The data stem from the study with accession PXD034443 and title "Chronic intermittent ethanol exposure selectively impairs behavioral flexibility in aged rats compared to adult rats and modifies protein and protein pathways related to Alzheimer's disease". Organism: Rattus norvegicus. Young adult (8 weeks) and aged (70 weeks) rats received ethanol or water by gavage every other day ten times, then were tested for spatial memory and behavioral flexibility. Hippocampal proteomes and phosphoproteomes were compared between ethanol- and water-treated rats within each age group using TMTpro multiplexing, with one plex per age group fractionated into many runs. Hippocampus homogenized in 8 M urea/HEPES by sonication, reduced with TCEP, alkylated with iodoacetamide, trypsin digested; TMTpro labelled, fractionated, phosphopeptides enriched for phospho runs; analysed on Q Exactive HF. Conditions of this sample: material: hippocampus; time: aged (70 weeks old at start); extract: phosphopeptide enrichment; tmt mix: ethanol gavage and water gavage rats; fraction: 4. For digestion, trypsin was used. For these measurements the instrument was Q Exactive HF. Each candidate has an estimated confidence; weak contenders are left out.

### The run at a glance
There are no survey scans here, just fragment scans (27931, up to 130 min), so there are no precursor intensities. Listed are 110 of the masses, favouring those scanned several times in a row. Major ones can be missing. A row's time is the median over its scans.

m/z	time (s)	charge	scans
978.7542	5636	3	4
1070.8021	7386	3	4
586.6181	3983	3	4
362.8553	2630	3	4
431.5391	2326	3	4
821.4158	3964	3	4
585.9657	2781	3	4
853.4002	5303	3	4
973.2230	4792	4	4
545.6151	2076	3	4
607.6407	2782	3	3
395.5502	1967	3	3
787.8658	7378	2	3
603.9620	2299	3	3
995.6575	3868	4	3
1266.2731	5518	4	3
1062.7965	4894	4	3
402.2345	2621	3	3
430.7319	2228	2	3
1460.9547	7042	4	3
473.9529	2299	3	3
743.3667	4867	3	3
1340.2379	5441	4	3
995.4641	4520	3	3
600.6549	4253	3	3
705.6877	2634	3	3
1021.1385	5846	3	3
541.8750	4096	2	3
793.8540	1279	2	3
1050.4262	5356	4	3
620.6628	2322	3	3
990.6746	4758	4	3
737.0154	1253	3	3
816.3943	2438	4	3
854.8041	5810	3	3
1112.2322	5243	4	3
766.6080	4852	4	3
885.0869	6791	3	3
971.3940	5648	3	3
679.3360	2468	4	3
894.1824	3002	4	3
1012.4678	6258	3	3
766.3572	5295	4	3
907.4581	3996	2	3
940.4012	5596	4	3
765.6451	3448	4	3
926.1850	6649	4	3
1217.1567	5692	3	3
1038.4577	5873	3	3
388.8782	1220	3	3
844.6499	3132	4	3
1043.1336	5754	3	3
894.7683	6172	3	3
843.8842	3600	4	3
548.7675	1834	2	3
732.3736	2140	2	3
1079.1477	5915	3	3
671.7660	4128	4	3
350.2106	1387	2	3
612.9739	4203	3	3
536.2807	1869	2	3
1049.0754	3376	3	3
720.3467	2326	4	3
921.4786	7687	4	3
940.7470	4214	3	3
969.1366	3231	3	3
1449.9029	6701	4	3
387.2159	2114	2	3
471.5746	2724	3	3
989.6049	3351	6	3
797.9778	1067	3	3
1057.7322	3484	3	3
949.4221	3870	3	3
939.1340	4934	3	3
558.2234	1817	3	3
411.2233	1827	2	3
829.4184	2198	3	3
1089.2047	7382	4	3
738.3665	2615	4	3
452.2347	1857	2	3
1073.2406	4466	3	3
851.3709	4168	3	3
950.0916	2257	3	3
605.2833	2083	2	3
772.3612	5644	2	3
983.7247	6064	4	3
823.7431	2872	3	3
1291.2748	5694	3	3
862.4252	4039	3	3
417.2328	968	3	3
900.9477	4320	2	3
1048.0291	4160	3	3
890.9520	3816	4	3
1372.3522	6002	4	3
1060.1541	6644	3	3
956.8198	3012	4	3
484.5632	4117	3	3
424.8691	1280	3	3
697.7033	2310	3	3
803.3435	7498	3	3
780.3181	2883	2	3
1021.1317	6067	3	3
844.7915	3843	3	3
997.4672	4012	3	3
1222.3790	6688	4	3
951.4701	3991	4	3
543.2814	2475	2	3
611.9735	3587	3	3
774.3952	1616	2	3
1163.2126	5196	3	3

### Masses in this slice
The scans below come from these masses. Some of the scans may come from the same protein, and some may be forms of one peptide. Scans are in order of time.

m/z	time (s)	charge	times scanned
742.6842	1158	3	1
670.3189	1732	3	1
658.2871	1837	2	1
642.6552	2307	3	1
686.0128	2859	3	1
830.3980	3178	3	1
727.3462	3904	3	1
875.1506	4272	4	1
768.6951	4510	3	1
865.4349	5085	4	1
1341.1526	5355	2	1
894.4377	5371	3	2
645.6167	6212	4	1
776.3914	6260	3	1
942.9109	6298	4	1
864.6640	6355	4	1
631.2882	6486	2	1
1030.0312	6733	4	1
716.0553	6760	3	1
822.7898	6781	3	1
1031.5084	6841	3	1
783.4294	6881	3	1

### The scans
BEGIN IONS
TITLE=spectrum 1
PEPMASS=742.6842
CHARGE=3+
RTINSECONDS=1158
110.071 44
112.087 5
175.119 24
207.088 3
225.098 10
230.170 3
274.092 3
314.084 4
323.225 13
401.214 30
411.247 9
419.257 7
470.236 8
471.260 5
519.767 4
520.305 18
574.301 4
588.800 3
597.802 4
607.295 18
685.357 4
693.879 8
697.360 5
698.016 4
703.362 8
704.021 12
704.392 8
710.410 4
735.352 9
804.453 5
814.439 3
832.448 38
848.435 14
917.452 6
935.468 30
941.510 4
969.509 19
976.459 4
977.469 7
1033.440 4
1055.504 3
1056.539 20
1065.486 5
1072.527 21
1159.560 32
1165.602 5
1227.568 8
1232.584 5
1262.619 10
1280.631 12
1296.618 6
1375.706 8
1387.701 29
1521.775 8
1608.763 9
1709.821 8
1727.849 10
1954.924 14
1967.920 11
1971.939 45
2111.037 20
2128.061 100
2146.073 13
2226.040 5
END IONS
Assigned peaks: 175.12: y1 | 401.21: y3 | 1033.44: y8 | 419.26: b1 | 520.31: b2 | 704.39: b4 | 832.45: b5 | 969.51: b6 | 1056.54: b7 | 1280.63: b9 | 697.36: b10^2+ | 1521.78: b11 | 470.24: y4-H3PO4 | 607.30: y5-H3PO4 | 735.35: y6-H3PO4 | 848.44: y7-H3PO4 | 935.47: y8-H3PO4 | 1072.53: y9-H3PO4 | 1159.56: y10-H3PO4 | 1296.62: y11-H3PO4 | 1608.76: y14-H3PO4 | 1709.82: y15-H3PO4 | 814.44: b5-H2O | 519.77: b7-H2O^2+ | 1262.62: b9-H2O | 1375.71: b10-H2O | 1727.85: b13-H3PO4 | 977.47: b15-H3PO4^2+ | 804.45: a5 | 941.51: a6 | 2226.04: parent | 207.09: int HS-H2O | 225.10: int HS | 110.07: imm. H | 112.09: imm. R-NH3
Proposed peptide: [TMTpro]-NTPSQHSHSIQHS[Phospho]PER [99%]
Source protein: Mitochondrial fission regulator (Q7TP73)

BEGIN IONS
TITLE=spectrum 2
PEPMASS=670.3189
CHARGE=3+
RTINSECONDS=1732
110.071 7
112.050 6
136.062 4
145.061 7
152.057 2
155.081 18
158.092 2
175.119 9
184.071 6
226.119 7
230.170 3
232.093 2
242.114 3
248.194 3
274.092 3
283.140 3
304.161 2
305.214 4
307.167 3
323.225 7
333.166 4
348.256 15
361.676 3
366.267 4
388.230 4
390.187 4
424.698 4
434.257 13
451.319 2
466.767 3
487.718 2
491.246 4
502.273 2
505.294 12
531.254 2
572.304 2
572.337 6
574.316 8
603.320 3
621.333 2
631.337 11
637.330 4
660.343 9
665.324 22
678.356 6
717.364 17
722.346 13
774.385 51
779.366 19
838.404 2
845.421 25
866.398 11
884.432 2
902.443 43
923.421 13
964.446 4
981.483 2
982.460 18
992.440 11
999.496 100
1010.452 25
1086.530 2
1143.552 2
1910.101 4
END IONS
Assigned peaks: 175.12: y1 | 388.23: y4 | 502.27: y5 | 603.32: y6 | 660.34: y7 | 717.36: y8 | 774.39: y9 | 845.42: y10 | 902.44: y11 | 999.50: y12 | 1086.53: y13 | 1143.55: y14 | 434.26: b1 | 505.29: b2 | 665.32: b3 | 722.35: b4 | 779.37: b5 | 866.40: b6 | 923.42: b7 | 1010.45: b8 | 158.09: y1-NH3 | 884.43: y11-H2O | 981.48: y12-H2O | 491.25: y12-H2O^2+ | 992.44: b8-H2O | 637.33: a3 | 838.40: a6 | 982.46: a8 | 145.06: int GS | 155.08: int PG | 226.12: int PGA | 232.09: int SGS | 242.11: int GSP | 283.14: int PGAG | 305.21: intact tag
Proposed peptide: [TMTpro]-EAC[Carbamidomethyl]GGSGSPGAGGGTNGGVR [99%]
Source protein: Hyaluronan and proteoglycan link protein 4 (Hapln4, A0ABK0LGA2)

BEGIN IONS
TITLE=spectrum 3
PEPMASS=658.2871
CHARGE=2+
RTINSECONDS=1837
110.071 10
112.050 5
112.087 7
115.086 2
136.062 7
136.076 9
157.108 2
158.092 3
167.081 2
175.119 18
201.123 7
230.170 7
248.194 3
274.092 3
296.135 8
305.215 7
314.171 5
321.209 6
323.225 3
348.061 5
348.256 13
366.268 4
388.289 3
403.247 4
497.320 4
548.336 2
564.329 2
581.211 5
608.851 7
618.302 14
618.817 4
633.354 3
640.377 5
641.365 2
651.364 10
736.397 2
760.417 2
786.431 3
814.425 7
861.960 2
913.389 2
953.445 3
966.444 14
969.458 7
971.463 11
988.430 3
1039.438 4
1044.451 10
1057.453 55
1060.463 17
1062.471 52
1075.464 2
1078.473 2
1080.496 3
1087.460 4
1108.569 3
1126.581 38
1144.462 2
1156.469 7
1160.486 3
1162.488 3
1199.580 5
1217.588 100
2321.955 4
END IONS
Assigned peaks: 175.12: y1 | 564.33: b3 | 651.36: b4 | 814.43: b5 | 157.11: y1-H2O | 158.09: y1-NH3 | 633.35: b4-H2O | 786.43: a5 | 112.09: imm. R-NH3 | 136.08: imm. Y | 305.22: intact tag
Proposed peptide: [TMTpro]-STASYC[Carbamidomethyl]S[Phospho]R [70%] / other [30%]
Source protein: Glutamate receptor ionotropic, NMDA 2A (Grin2a, Q00959), if the peptide is right

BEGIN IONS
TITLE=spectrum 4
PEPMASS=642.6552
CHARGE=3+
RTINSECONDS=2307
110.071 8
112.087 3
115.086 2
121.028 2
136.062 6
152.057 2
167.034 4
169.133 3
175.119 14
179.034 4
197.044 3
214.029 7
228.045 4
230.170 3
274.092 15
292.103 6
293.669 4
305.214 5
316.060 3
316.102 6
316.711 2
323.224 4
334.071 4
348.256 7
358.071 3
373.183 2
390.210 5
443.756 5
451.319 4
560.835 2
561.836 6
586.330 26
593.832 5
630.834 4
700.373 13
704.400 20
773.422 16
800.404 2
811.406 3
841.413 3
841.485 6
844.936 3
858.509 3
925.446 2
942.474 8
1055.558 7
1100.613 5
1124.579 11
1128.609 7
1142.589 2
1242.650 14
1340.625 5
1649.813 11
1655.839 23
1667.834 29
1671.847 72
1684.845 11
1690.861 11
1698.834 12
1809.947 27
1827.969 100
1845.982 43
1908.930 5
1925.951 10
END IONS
Assigned peaks: 175.12: y1 | 390.21: y3 | 586.33: y5 | 293.67: y5^2+ | 700.37: y6 | 942.47: y8 | 1055.56: y9 | 704.40: b3 | 1340.63: b8 | 373.18: y3-NH3 | 811.41: y7-NH3 | 925.45: y8-NH3 | 1124.58: y10-H3PO4 | 773.42: b4-H3PO4 | 443.76: b5-H3PO4^2+ | 1128.61: b7-H3PO4 | 1242.65: b8-H3PO4 | 1925.95: parent | 112.09: imm. R-NH3 | 305.21: intact tag
Proposed peptide: [TMTpro]-RQDS[Phospho]LNQNPVSQR [99%]
Source protein: Glutamate receptor ionotropic, NMDA 2A (Grin2a, Q00959)

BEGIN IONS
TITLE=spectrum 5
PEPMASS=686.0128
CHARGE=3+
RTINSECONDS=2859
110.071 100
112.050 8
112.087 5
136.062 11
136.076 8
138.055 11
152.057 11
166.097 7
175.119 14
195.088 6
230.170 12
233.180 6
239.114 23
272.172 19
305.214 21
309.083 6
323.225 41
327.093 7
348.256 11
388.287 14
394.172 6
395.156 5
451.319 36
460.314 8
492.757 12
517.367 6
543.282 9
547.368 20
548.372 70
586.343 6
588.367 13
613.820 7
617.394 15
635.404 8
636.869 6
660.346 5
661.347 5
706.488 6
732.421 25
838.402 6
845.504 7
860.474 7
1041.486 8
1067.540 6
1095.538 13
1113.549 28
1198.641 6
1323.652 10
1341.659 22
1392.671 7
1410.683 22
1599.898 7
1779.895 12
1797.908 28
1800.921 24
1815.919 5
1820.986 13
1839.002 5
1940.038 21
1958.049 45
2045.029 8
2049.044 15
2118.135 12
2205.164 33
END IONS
Assigned peaks: 451.32: y1 | 548.37: y2 | 492.76: b7^2+ | 1113.55: b8 | 613.82: b9^2+ | 1341.66: b10 | 617.39: y3-H3PO4 | 732.42: y4-H3PO4 | 845.50: y5-H3PO4 | 1095.54: b8-H2O | 1323.65: b10-H2O | 1410.68: b11-H3PO4 | 110.07: imm. H | 305.21: intact tag
Proposed peptide: [TMTpro]-HTESGPAELDS[Phospho]PK[TMTpro] [99%]
Source protein: protein-serine/threonine phosphatase (Ppm1b, A0A0G2K7Q5)

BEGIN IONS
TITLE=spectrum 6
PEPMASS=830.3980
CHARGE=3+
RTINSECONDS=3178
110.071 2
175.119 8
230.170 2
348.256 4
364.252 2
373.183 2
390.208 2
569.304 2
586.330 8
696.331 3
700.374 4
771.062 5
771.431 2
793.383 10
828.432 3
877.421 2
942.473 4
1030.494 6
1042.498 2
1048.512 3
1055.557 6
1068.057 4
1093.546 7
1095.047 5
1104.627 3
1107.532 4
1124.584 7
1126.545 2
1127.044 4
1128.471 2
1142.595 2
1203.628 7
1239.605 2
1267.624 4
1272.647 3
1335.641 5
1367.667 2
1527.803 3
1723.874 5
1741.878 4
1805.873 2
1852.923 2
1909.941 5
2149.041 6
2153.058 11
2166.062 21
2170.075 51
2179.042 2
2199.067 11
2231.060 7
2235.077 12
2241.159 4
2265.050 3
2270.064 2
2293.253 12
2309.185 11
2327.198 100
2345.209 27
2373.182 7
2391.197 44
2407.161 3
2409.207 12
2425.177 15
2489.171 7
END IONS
Relative to scan 4, this peptide measures about 563.23 Da heavier. Recurring here: scan 4's y1, y3, y5, y6, y8 and y9. Moved by the same mass: scan 4's b3 to 1267.62 (b8 here).
Assigned peaks: 175.12: y1 | 390.21: y3 | 586.33: y5 | 700.37: y6 | 828.43: y7 | 942.47: y8 | 1055.56: y9 | 1267.62: b8 | 373.18: y3-NH3 | 569.30: y5-NH3 | 1124.58: y10-H3PO4 | 1239.61: y11-H3PO4 | 1367.67: y12-H3PO4 | 1723.87: y15-H3PO4 | 1852.92: y16-H3PO4 | 1203.63: b8-CH4SO | 1805.87: b13-H3PO4 | 364.25: a1 | 2489.17: parent
Proposed peptide: [TMTpro]-SM[Oxidation]ESLRQDS[Phospho]LNQNPVSQR [85%] / other [15%]
Source protein: Glutamate receptor ionotropic, NMDA 2A (Grin2a, Q00959)

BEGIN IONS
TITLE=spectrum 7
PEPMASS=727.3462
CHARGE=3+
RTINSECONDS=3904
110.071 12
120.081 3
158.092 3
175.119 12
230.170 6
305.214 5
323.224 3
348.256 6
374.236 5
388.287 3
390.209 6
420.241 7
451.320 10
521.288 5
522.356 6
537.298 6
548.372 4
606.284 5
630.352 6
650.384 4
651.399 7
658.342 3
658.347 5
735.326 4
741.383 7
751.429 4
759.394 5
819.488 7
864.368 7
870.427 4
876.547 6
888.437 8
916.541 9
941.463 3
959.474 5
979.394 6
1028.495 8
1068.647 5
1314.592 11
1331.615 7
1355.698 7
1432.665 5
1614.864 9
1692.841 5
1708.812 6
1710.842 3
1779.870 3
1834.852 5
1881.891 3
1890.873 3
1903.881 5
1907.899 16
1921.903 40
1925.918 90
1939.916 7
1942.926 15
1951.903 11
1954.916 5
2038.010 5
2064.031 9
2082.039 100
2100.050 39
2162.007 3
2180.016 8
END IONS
Assigned peaks: 175.12: y1 | 390.21: y3 | 606.28: y5 | 735.33: y6 | 864.37: y7 | 979.39: y8 | 1331.62: y11 | 1432.67: y12 | 1708.81: y14 | 158.09: y1-NH3 | 1314.59: y11-NH3 | 537.30: b2-H3PO4 | 650.38: b3-H3PO4 | 751.43: b4-H3PO4 | 1692.84: b12-H3PO4 | 1779.87: b13-H3PO4 | 2180.02: parent | 305.21: intact tag
Proposed peptide: [TMTpro]-S[Phospho]YLTPVRDEESESQR [98%]
Source protein: Protein phosphatase 1 regulatory subunit 12A (Ppp1r12a, Q10728)

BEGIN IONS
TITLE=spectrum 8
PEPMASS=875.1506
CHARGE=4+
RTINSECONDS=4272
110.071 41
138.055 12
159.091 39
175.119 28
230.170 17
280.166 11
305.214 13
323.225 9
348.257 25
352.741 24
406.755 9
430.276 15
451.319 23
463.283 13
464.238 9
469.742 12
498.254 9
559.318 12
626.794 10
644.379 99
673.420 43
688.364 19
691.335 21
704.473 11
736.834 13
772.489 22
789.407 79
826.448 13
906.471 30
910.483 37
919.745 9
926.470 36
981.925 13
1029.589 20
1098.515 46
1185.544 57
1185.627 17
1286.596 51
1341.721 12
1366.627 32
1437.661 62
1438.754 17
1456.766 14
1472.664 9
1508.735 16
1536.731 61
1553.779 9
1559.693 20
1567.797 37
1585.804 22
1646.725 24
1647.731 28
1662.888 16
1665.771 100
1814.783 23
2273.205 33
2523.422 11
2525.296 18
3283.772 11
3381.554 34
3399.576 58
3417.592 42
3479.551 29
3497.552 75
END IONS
Assigned peaks: 175.12: y1 | 430.28: y4 | 559.32: y5 | 280.17: y5^2+ | 688.36: y6 | 789.41: y7 | 926.47: y8 | 1098.52: y10 | 1185.54: y11 | 1286.60: y12 | 1472.66: y14 | 736.83: y14^2+ | 1559.69: y15 | 1646.73: y16 | 469.74: b5^2+ | 498.25: b6^2+ | 626.79: b8^2+ | 1366.63: b9 | 1437.66: b10 | 1536.73: b11 | 1665.77: b12 | 1814.78: y17-H2O | 644.38: b3-H3PO4 | 1438.75: b11-H3PO4 | 1567.80: b12-H3PO4 | 1508.74: a11 | 3497.55: parent | 110.07: imm. H | 159.09: imm. W | 305.21: intact tag | 1647.73: y16 isotope
Proposed peptide: [TMTpro]-RNS[Phospho]PVGPC[Carbamidomethyl]NAVEWSSGETSGDHTEEAALR [99%]
Source protein: Transmembrane protein 74 (Tmem74, A0A8I5ZWY5)

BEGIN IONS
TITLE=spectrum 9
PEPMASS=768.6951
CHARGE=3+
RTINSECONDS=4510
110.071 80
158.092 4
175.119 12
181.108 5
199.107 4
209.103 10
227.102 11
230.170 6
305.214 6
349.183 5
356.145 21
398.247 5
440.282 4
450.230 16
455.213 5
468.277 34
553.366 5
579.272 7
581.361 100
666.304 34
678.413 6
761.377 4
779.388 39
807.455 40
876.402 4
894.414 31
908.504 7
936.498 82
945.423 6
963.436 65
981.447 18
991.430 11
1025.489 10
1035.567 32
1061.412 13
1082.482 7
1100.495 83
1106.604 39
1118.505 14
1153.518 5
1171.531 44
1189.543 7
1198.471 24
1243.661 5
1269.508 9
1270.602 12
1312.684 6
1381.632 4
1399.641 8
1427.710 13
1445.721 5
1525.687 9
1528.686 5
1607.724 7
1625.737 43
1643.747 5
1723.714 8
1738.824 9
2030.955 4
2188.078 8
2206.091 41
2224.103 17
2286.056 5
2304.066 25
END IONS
Assigned peaks: 175.12: y1 | 349.18: y3 | 450.23: y4 | 579.27: y5 | 666.30: y6 | 779.39: y7 | 894.41: y8 | 1061.41: y9 | 1198.47: y10 | 1269.51: y11 | 1723.71: y15 | 468.28: b1 | 581.36: b2 | 678.41: b3 | 807.46: b4 | 936.50: b5 | 1035.57: b6 | 1106.60: b7 | 1243.66: b8 | 1525.69: b10 | 158.09: y1-NH3 | 761.38: y7-H2O | 876.40: y8-H2O | 963.44: y9-H3PO4 | 1100.50: y10-H3PO4 | 1171.53: y11-H3PO4 | 1270.60: y12-H3PO4 | 1399.64: y13-H3PO4 | 1528.69: y14-H3PO4 | 1625.74: y15-H3PO4 | 1738.82: y16-H3PO4 | 1312.68: b9-H3PO4 | 1427.71: b10-H3PO4 | 440.28: a1 | 553.37: a2 | 908.50: a5 | 2304.07: parent | 181.11: int AH-CO | 199.11: int PE-CO | 209.10: int AH | 227.10: int PE | 356.15: int PEE | 455.21: int PEEV | 110.07: imm. H | 305.21: intact tag
Proposed peptide: [TMTpro]-YLPEEVAHS[Phospho]DISETSSR [99%]
Source protein: Glutamate receptor ionotropic, NMDA 2A (Grin2a, Q00959)

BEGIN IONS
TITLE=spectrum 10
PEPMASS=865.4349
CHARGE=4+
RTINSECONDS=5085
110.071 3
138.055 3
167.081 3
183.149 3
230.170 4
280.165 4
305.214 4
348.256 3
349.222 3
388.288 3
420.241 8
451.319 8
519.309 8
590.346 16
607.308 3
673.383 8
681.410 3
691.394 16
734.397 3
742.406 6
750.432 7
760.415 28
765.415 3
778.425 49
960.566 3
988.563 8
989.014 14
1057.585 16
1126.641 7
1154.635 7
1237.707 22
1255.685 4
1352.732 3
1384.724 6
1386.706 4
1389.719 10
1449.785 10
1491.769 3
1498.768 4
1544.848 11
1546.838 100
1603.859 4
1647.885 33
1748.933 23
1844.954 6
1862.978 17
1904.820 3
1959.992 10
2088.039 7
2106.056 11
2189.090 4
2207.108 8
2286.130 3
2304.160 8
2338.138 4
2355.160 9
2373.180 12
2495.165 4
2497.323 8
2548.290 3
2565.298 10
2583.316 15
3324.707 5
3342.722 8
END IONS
Assigned peaks: 451.32: y1 | 681.41: y3 | 1237.71: y8 | 1352.73: y9 | 1449.79: y10 | 1546.84: y11 | 1647.89: y12 | 1748.93: y13 | 1862.98: y14 | 989.01: y15^2+ | 2106.06: y16 | 420.24: b1 | 519.31: b2 | 590.35: b3 | 691.39: b4 | 778.43: b5 | 988.56: b7 | 765.42: y11-NH3^2+ | 1844.95: y14-H2O | 1959.99: y15-NH3 | 2088.04: y16-H2O | 2189.09: y17-H3PO4 | 2373.18: y19-H3PO4 | 2583.32: y21-H3PO4 | 673.38: b4-H2O | 760.42: b5-H2O | 1057.59: b8-H2O | 1154.64: b9-H2O | 1255.69: b10-H3PO4 | 1384.72: b11-H3PO4 | 1498.77: b12-H3PO4 | 2565.30: b22-H3PO4 | 750.43: a5 | 960.57: a7 | 305.21: intact tag
Proposed peptide: [TMTpro]-DVATSPISPT[Phospho]ENNTTPPDALTRN[Deamidated]TEK[TMTpro] [90%]
Source protein: Serine/threonine-protein kinase PAK 1 (Pak1, P35465)

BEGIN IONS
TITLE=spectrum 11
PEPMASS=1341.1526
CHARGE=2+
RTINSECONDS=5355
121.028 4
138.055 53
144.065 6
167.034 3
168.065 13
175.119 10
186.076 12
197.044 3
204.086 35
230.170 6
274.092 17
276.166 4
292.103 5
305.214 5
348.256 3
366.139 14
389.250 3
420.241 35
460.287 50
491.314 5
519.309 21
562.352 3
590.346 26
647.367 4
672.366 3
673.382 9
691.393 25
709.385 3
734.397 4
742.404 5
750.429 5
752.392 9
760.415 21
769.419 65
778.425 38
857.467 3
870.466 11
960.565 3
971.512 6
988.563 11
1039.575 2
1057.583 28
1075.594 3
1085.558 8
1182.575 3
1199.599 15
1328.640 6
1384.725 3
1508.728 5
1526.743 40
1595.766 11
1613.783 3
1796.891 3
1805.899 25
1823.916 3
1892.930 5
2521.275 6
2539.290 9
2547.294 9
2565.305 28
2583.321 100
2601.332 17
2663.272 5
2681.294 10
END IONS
Compared with scan 10, the neutral mass is about 777.42 Da lighter. The peaks in common include that scan's b1, b2, b3, b4, b5 and b7. Shifted by that mass: scan 10's y8 to 460.29 (y4 here), y10 to 672.37 (y6 here), y11 to 769.42 (y7 here), y12 to 870.47 (y8 here), y13 to 971.51 (y9 here).
Assigned peaks: 175.12: y1 | 276.17: y2 | 389.25: y3 | 460.29: y4 | 672.37: y6 | 769.42: y7 | 870.47: y8 | 971.51: y9 | 1085.56: y10 | 1199.60: y11 | 1328.64: y12 | 1526.74: y14 | 420.24: b1 | 519.31: b2 | 590.35: b3 | 691.39: b4 | 778.43: b5 | 988.56: b7 | 752.39: y7-NH3 | 1182.58: y11-NH3 | 1508.73: y14-H2O | 1595.77: y15-H3PO4 | 1805.90: y17-H3PO4 | 1892.93: y18-H3PO4 | 673.38: b4-H2O | 760.42: b5-H2O | 857.47: b6-H2O | 1057.58: b8-H3PO4 | 1384.73: b11-H3PO4 | 491.31: a2 | 562.35: a3 | 750.43: a5 | 960.57: a7 | 2681.29: parent | 305.21: intact tag
Proposed peptide: [TMTpro]-DVATSPIS[Phospho]PTENNTTPPDALTR [98%]
Source protein: Serine/threonine-protein kinase PAK 1 (Pak1, P35465)

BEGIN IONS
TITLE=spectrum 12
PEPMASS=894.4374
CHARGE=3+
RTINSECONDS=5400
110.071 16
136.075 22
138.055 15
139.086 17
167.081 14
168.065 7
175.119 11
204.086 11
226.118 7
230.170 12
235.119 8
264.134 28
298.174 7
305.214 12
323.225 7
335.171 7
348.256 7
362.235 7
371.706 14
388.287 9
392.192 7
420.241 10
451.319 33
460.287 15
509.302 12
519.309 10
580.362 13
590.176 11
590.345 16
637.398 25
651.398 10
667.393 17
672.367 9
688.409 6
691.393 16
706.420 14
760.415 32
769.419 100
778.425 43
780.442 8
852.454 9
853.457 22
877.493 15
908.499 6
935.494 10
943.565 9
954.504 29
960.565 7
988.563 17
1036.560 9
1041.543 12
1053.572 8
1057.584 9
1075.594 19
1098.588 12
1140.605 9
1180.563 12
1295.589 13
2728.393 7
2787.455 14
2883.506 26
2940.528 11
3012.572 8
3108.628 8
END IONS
The same neutral mass as scan 11, in a different charge state. A modification may sit on another residue here, which would move the fragments between the two sites. Recurring here: scan 11's b3, b4, b5, b7, y1, y4, y6 and y7.
Assigned peaks: 175.12: y1 | 460.29: y4 | 672.37: y6 | 769.42: y7 | 420.24: b1 | 519.31: b2 | 590.35: b3 | 691.39: b4 | 778.43: b5 | 988.56: b7 | 1075.59: b8 | 852.45: y8-H3PO4 | 760.42: b5-H2O | 1057.58: b8-H2O | 960.57: a7 | 298.17: int SPI | 305.21: intact tag
Proposed peptide: [TMTpro]-DVATSPISPTENNTT[Phospho]PPDALTR [95%]
Source protein: Serine/threonine-protein kinase PAK 1 (Pak1, P35465)

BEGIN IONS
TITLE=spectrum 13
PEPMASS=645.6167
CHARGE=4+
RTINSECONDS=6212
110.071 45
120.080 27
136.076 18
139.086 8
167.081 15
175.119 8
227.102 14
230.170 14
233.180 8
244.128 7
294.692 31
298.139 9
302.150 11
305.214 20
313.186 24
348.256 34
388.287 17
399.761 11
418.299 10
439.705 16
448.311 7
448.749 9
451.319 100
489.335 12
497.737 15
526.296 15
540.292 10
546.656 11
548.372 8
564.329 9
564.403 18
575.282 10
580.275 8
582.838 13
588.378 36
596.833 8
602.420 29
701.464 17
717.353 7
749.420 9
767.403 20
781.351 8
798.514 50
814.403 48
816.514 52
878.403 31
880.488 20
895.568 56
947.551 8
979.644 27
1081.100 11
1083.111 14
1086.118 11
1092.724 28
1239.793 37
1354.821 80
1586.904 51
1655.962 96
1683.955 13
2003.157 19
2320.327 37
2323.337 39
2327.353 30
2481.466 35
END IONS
Assigned peaks: 451.32: y1 | 588.38: y2 | 294.69: y2^2+ | 701.46: y3 | 798.51: y4 | 399.76: y4^2+ | 895.57: y5 | 418.30: b1 | 979.64: b3 | 1092.72: b4 | 1239.79: b5 | 1354.82: b6 | 564.33: y7-H3PO4^2+ | 1586.90: b8-H3PO4 | 1683.96: b9-H3PO4 | 947.55: b11-H3PO4^2+ | 110.07: imm. H | 120.08: imm. F | 136.08: imm. Y | 305.21: intact tag
Proposed peptide: [TMTpro]-LK[TMTpro]ELFDYS[Phospho]PPLHK[TMTpro] [99%]
Source protein: Mitochondrial fission regulator (Q7TP73)

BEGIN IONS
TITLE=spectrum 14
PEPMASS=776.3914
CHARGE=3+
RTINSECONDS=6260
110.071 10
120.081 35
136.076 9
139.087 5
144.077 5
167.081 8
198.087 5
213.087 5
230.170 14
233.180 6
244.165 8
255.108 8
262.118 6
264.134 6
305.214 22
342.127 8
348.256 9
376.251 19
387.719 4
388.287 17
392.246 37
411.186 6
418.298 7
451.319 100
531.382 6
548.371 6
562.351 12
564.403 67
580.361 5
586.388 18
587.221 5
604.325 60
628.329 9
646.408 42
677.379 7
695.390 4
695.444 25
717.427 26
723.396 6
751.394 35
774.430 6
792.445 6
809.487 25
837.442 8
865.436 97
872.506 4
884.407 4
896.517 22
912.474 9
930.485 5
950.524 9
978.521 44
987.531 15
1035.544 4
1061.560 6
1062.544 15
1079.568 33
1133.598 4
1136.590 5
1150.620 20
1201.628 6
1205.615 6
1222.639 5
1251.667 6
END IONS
Assigned peaks: 451.32: y1 | 564.40: y2 | 695.44: y3 | 809.49: y4 | 896.52: y5 | 392.25: b1 | 604.33: b3 | 751.39: b4 | 865.44: b5 | 978.52: b6 | 1079.57: b7 | 1136.59: b8 | 1150.62: y8-H3PO4 | 1251.67: y9-H3PO4 | 1061.56: b7-H2O | 1062.54: b7-NH3 | 1205.62: b9-H3PO4 | 723.40: a4 | 837.44: a5 | 950.52: a6 | 213.09: int PD | 262.12: int FN | 120.08: imm. F | 305.21: intact tag
Proposed peptide: [TMTpro]-SPDFNLTGS[Phospho]QSNMLK[TMTpro] [95%]
Source protein: Glutamate receptor ionotropic, NMDA 2A (Grin2a, Q00959)

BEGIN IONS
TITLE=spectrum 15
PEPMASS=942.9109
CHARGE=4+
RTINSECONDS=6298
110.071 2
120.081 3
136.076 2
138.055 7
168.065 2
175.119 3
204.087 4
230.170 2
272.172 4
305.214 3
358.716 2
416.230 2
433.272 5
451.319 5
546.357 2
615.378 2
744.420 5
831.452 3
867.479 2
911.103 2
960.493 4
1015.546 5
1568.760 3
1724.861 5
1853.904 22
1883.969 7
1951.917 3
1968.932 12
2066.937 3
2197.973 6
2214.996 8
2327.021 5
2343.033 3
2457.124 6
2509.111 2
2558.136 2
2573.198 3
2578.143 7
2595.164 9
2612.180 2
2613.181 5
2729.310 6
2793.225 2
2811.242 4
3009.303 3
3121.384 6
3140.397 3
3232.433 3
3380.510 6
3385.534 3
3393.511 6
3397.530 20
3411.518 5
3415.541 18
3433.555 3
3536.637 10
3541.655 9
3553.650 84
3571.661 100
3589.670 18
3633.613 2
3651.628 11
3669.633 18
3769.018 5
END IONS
Assigned peaks: 175.12: y1 | 272.17: y2 | 1015.55: y9 | 1568.76: y13 | 1724.86: y14 | 1853.90: y15 | 1968.93: y16 | 2215.00: y18 | 2457.12: y20 | 433.27: b1 | 546.36: b2 | 867.48: y8-NH3 | 1951.92: y16-NH3 | 2066.94: y17-NH3 | 2197.97: y18-NH3 | 2327.02: y19-NH3 | 2613.18: y22-H3PO4 | 615.38: b3-H3PO4 | 744.42: b4-H3PO4 | 831.45: b5-H3PO4 | 960.49: b6-H3PO4 | 120.08: imm. F | 136.08: imm. Y | 305.21: intact tag
Proposed peptide: [TMTpro]-QLS[Phospho]ESES[Phospho]SLEMDDERYFNEMSAQGLRPR [40%] / [TMTpro]-QLS[Phospho]ESESS[Phospho]LEMDDERYFNEMSAQGLRPR [40%] / [TMTpro]-QLSES[Phospho]ESS[Phospho]LEMDDERYFNEMSAQGLRPR [5%] / [TMTpro]-QLSES[Phospho]ES[Phospho]SLEMDDERYFNEMSAQGLRPR [5%]
The doubt is over which residue is modified.
Source protein: Coiled-coil domain containing 6 (Ccdc6, D4AEK9)

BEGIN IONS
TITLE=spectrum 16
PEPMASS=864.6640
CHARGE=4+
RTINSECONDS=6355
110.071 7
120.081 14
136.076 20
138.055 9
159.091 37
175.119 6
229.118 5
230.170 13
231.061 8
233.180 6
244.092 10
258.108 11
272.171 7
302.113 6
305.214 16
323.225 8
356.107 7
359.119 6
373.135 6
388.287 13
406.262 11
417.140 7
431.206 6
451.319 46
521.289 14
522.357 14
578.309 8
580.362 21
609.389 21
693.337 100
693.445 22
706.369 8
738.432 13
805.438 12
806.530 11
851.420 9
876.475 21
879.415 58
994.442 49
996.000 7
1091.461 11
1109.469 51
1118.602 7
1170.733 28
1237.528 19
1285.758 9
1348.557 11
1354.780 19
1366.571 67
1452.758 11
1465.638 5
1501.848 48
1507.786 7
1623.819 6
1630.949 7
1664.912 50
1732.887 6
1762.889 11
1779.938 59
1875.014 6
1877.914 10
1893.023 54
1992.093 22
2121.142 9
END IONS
Assigned peaks: 451.32: y1 | 522.36: y2 | 609.39: y3 | 738.43: y4 | 1170.73: y5 | 1285.76: y6 | 1452.76: y7 | 1762.89: y9 | 1877.91: y10 | 996.00: y11^2+ | 406.26: b1 | 521.29: b2 | 578.31: b3 | 693.34: b4 | 879.42: b5 | 994.44: b6 | 1109.47: b7 | 1237.53: b8 | 1366.57: b9 | 1465.64: b10 | 1354.78: y7-H3PO4 | 1501.85: y8-H3PO4 | 1664.91: y9-H3PO4 | 1779.94: y10-H3PO4 | 1893.02: y11-H3PO4 | 1992.09: y12-H3PO4 | 2121.14: y13-H3PO4 | 1091.46: b7-H2O | 1348.56: b9-H2O | 851.42: a5 | 229.12: int EV | 231.06: int DD | 244.09: int DQ | 258.11: int QE | 302.11: int DW | 359.12: int DDQ | 373.14: int DQE | 417.14: int DWD | 120.08: imm. F | 136.08: imm. Y | 159.09: imm. W | 305.21: intact tag
Proposed peptide: [TMTpro]-TDGDWDDQEVLDYFS[Phospho]DK[TMTpro]ESAK[TMTpro] [99%]
Source protein: Mitochondrial fission regulator (Q7TP73)

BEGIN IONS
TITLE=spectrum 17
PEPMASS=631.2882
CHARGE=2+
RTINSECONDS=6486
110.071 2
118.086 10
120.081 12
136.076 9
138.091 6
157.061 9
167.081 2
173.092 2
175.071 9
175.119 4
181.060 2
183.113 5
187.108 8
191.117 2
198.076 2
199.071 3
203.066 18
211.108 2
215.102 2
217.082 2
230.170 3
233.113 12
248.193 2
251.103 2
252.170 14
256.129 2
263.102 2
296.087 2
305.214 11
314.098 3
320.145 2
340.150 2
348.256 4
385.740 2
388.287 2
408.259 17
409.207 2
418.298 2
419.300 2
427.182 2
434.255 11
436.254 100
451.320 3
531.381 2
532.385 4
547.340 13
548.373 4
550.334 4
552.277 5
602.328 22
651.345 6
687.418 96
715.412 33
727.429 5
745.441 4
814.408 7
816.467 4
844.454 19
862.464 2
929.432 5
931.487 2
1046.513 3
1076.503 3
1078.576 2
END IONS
Assigned peaks: 118.09: y1 | 233.11: y2 | 320.15: y3 | 436.25: b1 | 215.10: y2-H2O | 602.33: b3-H3PO4 | 715.41: b4-H3PO4 | 844.45: b5-H3PO4 | 931.49: b6-H3PO4 | 1046.51: b7-H3PO4 | 408.26: a1 | 305.21: intact tag
Proposed peptide: [TMTpro]-MPS[Phospho]IESDV [98%]
Source protein: Glutamate receptor ionotropic, NMDA 2A (Grin2a, Q00959)

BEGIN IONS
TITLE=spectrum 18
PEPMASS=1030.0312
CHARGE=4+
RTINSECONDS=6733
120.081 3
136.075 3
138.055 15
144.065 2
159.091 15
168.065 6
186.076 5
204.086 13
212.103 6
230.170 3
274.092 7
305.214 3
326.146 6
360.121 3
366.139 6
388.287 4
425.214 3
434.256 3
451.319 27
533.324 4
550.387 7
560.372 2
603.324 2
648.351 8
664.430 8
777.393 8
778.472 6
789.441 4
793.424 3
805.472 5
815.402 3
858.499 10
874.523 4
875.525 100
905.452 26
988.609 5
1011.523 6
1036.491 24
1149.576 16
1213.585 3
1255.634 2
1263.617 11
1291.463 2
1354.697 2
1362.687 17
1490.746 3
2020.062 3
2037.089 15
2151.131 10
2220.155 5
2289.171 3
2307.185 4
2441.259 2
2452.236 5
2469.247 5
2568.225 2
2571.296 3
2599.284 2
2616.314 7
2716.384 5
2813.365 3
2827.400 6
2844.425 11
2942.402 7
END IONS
Assigned peaks: 451.32: y1 | 550.39: y2 | 664.43: y3 | 778.47: y4 | 875.53: y5 | 988.61: y6 | 434.26: b1 | 533.32: b2 | 648.35: b3 | 777.39: b4 | 905.45: b5 | 1036.49: b6 | 1149.58: b7 | 1263.62: b8 | 1362.69: b9 | 1490.75: b10 | 2037.09: b12 | 2151.13: b13 | 2568.23: b16 | 858.50: y5-NH3 | 2020.06: b12-NH3 | 2220.16: b14-H3PO4 | 2307.19: b15-H3PO4 | 2716.38: b18-H3PO4 | 212.10: int PN | 326.15: int PNN | 425.21: int PNNV | 120.08: imm. F | 136.08: imm. Y | 159.09: imm. W | 305.21: intact tag
Proposed peptide: [TMTpro]-EVDEQMLNVQNK[TMTpro]NS[Phospho]SYFVEWIPNNVK[TMTpro] [70%] / [TMTpro]-EVDEQMLNVQNK[TMTpro]NSS[Phospho]YFVEWIPNNVK[TMTpro] [30%]
The doubt is over which residue is modified.
Source protein: Tubulin beta-5 chain (Tubb5, P69897) (or a close relative)

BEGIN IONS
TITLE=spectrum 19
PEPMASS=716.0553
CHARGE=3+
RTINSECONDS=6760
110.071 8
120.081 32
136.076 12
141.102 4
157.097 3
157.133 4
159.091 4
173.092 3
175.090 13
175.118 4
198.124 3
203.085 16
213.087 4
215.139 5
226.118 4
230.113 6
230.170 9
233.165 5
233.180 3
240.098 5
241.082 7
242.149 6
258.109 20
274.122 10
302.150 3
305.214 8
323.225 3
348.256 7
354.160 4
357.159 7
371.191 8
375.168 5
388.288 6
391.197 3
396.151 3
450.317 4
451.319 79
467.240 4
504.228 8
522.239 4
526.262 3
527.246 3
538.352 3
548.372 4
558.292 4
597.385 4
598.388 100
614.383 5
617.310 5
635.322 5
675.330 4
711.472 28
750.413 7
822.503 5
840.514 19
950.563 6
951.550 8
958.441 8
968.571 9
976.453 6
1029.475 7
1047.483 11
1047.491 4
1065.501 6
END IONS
Assigned peaks: 451.32: y1 | 598.39: y2 | 711.47: y3 | 840.51: y4 | 968.57: y5 | 203.09: b2 | 274.12: b3 | 375.17: b4 | 522.24: b5 | 635.32: b6 | 1065.50: b11 | 822.50: y4-H2O | 950.56: y5-H2O | 951.55: y5-NH3 | 357.16: b4-H2O | 504.23: b5-H2O | 617.31: b6-H2O | 976.45: b10-H2O | 1047.49: b11-H2O | 175.09: a2 | 173.09: int AT | 230.11: int QE-CO | 240.10: int QE-H2O | 242.15: int IQ | 258.11: int QE | 371.19: int IQE | 391.20: int AATF | 120.08: imm. F | 305.21: intact tag
Proposed peptide: MAATFIGNSTAIQELFK[TMTpro] [99%]
Source protein: a variant or close relative of Tubulin beta-5 chain (Tubb5, P69897)

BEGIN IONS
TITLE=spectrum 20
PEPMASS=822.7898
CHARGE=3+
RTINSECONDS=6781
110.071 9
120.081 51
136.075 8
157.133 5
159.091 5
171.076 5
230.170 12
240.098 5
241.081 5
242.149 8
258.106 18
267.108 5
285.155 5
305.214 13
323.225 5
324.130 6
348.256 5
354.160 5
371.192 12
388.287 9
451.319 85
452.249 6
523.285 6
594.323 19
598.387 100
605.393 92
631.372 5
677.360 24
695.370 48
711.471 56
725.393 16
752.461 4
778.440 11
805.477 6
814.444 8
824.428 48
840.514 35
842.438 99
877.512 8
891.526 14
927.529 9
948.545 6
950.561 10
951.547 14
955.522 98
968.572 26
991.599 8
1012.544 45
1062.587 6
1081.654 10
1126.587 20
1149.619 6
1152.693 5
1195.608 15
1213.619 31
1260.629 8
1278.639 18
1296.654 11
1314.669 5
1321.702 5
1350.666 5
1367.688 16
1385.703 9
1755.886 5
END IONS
Assigned peaks: 451.32: y1 | 598.39: y2 | 711.47: y3 | 840.51: y4 | 968.57: y5 | 1081.65: y6 | 1152.69: y7 | 523.29: b2 | 594.32: b3 | 695.37: b4 | 842.44: b5 | 955.52: b6 | 1012.54: b7 | 1126.59: b8 | 1213.62: b9 | 1314.67: b10 | 1385.70: b11 | 1755.89: b14 | 950.56: y5-H2O | 951.55: y5-NH3 | 677.36: b4-H2O | 824.43: b5-H2O | 1195.61: b9-H2O | 1296.65: b10-H2O | 1367.69: b11-H2O | 814.44: a5 | 927.53: a6 | 240.10: int QE-H2O | 242.15: int IQ | 258.11: int QE | 285.16: int IGN | 371.19: int IQE | 120.08: imm. F | 305.21: intact tag
Proposed peptide: [TMTpro]-MSATFIGNSTAIQELFK[TMTpro] [80%] / [TMTpro]-M[Oxidation]AATFIGNSTAIQELFK[TMTpro] [5%] / other [15%]
More than one peptide fits the precursor and some of the fragments.
Source protein: Tubulin beta-2A chain (Tubb2a, P85108) (or a close relative), if the peptide is right

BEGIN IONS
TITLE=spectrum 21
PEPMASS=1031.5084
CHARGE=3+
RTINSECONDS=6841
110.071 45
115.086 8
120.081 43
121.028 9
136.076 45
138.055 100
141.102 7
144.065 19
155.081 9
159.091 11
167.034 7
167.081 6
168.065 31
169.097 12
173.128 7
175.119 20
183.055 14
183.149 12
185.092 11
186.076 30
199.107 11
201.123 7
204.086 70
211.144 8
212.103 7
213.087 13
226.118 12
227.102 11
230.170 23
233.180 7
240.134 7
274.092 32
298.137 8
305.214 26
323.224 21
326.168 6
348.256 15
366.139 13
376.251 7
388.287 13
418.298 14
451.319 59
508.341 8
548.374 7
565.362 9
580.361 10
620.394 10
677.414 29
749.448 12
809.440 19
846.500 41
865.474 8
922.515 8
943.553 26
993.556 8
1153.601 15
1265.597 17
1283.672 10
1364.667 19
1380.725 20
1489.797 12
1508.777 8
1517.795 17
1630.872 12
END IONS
Assigned peaks: 175.12: y1 | 418.30: b1 | 620.39: b3 | 1153.60: b8 | 1380.73: b10 | 1517.80: b11 | 1630.87: b12 | 865.47: b13^2+ | 1265.60: y12-H3PO4 | 1364.67: y13-H3PO4 | 1489.80: a11 | 110.07: imm. H | 136.08: imm. Y | 305.21: intact tag
Proposed peptide: [TMTpro]-LTTPTYGDLNHLVSATMS[Phospho]GVTTC[Carbamidomethyl]LR [40%] / [TMTpro]-LTTPTYGDLNHLVSAT[Phospho]MSGVTTC[Carbamidomethyl]LR [25%] / [TMTpro]-LTTPTYGDLNHLVS[Phospho]ATMSGVTTC[Carbamidomethyl]LR [15%] / [TMTpro]-LTTPTYGDLNHLVSATMSGVT[Phospho]TC[Carbamidomethyl]LR [5%] / other [15%]
The doubt is over which residue is modified.
Source protein: Tubulin beta-5 chain (Tubb5, P69897) (or a close relative)

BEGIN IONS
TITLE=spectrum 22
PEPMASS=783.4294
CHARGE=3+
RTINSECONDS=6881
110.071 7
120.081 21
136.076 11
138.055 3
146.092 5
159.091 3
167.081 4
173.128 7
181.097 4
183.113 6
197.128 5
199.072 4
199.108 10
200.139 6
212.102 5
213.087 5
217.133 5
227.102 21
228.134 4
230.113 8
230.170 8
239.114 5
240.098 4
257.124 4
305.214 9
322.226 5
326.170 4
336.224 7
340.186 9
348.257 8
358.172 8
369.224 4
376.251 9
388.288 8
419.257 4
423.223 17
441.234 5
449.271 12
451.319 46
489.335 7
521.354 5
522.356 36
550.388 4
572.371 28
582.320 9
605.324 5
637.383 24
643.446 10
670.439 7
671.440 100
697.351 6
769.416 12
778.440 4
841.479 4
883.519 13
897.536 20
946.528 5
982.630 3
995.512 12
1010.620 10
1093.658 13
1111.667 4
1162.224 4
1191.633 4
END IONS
Assigned peaks: 451.32: y1 | 522.36: y2 | 637.38: y3 | 883.52: y5 | 376.25: b1 | 489.34: b2 | 769.42: b4 | 995.51: b6 | 572.37: b3-H3PO4 | 671.44: b4-H3PO4 | 897.54: b6-H3PO4 | 1010.62: b7-H3PO4 | 1111.67: b8-H3PO4 | 1191.63: b8-H2O | 348.26: a1 | 197.13: int VP | 199.11: int PE-CO | 200.14: int QV-CO | 212.10: int TQ-H2O | 227.10: int PE | 228.13: int QV | 230.11: int TQ | 257.12: int QQ | 326.17: int VPE | 340.19: int PEL | 358.17: int TQQ | 441.23: int PELT | 697.35: int PELTQQ | 120.08: imm. F | 305.21: intact tag
Proposed peptide: [TMTpro]-ALT[Phospho]VPELTQQVFDAK[TMTpro] [99%]
Source protein: Tubulin beta-5 chain (Tubb5, P69897)

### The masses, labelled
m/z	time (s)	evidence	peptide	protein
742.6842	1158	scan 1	[TMTpro]-NTPSQHSHSIQHS[Phospho]PER	Mitochondrial fission regulator (Q7TP73)
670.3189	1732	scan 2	[TMTpro]-EAC[Carbamidomethyl]GGSGSPGAGGGTNGGVR	Hapln4
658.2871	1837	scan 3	[TMTpro]-STASYC[Carbamidomethyl]S[Phospho]R (uncertain)	Grin2a, if the peptide is right
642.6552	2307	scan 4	[TMTpro]-RQDS[Phospho]LNQNPVSQR	Grin2a
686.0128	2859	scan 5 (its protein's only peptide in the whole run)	[TMTpro]-HTESGPAELDS[Phospho]PK[TMTpro]	Ppm1b (rests on one peptide)
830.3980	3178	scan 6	[TMTpro]-SM[Oxidation]ESLRQDS[Phospho]LNQNPVSQR	Grin2a
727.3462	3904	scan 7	[TMTpro]-S[Phospho]YLTPVRDEESESQR	Ppp1r12a
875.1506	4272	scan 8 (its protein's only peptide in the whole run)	[TMTpro]-RNS[Phospho]PVGPC[Carbamidomethyl]NAVEWSSGETSGDHTEEAALR	Tmem74 (rests on one peptide)
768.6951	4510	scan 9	[TMTpro]-YLPEEVAHS[Phospho]DISETSSR	Grin2a
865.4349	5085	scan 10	[TMTpro]-DVATSPISPT[Phospho]ENNTTPPDALTRN[Deamidated]TEK[TMTpro]	Pak1
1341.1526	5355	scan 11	[TMTpro]-DVATSPIS[Phospho]PTENNTTPPDALTR	Pak1
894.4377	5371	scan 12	[TMTpro]-DVATSPISPTENNTT[Phospho]PPDALTR	Pak1
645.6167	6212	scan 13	[TMTpro]-LK[TMTpro]ELFDYS[Phospho]PPLHK[TMTpro]	Mitochondrial fission regulator (Q7TP73)
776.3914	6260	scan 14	[TMTpro]-SPDFNLTGS[Phospho]QSNMLK[TMTpro]	Grin2a
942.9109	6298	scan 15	[TMTpro]-QLS[Phospho]ESES[Phospho]SLEMDDERYFNEMSAQGLRPR (site uncertain)	Ccdc6
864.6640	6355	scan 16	[TMTpro]-TDGDWDDQEVLDYFS[Phospho]DK[TMTpro]ESAK[TMTpro]	Mitochondrial fission regulator (Q7TP73)
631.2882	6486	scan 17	[TMTpro]-MPS[Phospho]IESDV	Grin2a
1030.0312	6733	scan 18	[TMTpro]-EVDEQMLNVQNK[TMTpro]NS[Phospho]SYFVEWIPNNVK[TMTpro] (site uncertain)	Tubb5 (or a close relative)
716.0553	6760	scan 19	MAATFIGNSTAIQELFK[TMTpro]	a variant or close relative of Tubb5
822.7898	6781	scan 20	[TMTpro]-MSATFIGNSTAIQELFK[TMTpro] (uncertain)	Tubb2a (or a close relative), if the peptide is right
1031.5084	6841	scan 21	[TMTpro]-LTTPTYGDLNHLVSATMS[Phospho]GVTTC[Carbamidomethyl]LR (site uncertain)	Tubb5 (or a close relative)
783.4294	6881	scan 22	[TMTpro]-ALT[Phospho]VPELTQQVFDAK[TMTpro]	Tubb5

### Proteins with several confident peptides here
- Scans 1, 13 and 16: 3 peptides of Mitochondrial fission regulator (Q7TP73). These scans cover residues 396-411, 512-532 and 646-658 of its 1645 residues.
- Scans 4, 6, 9, 14 and 17: 5 peptides of Glutamate receptor ionotropic, NMDA 2A (Grin2a, Q00959). These scans cover residues 882-896, 1017-1034, 1051-1067 and 1457-1464 of its 1464 residues. Scan 3 may belong here too.
- Scans 10, 11 and 12: 2 peptides of Serine/threonine-protein kinase PAK 1 (Pak1, P35465). These scans cover residues 215-240 of its 544 residues.
- Scans 18, 19, 21 and 22: 4 peptides of Tubulin beta-5 chain (Tubb5, P69897) or of its close relatives.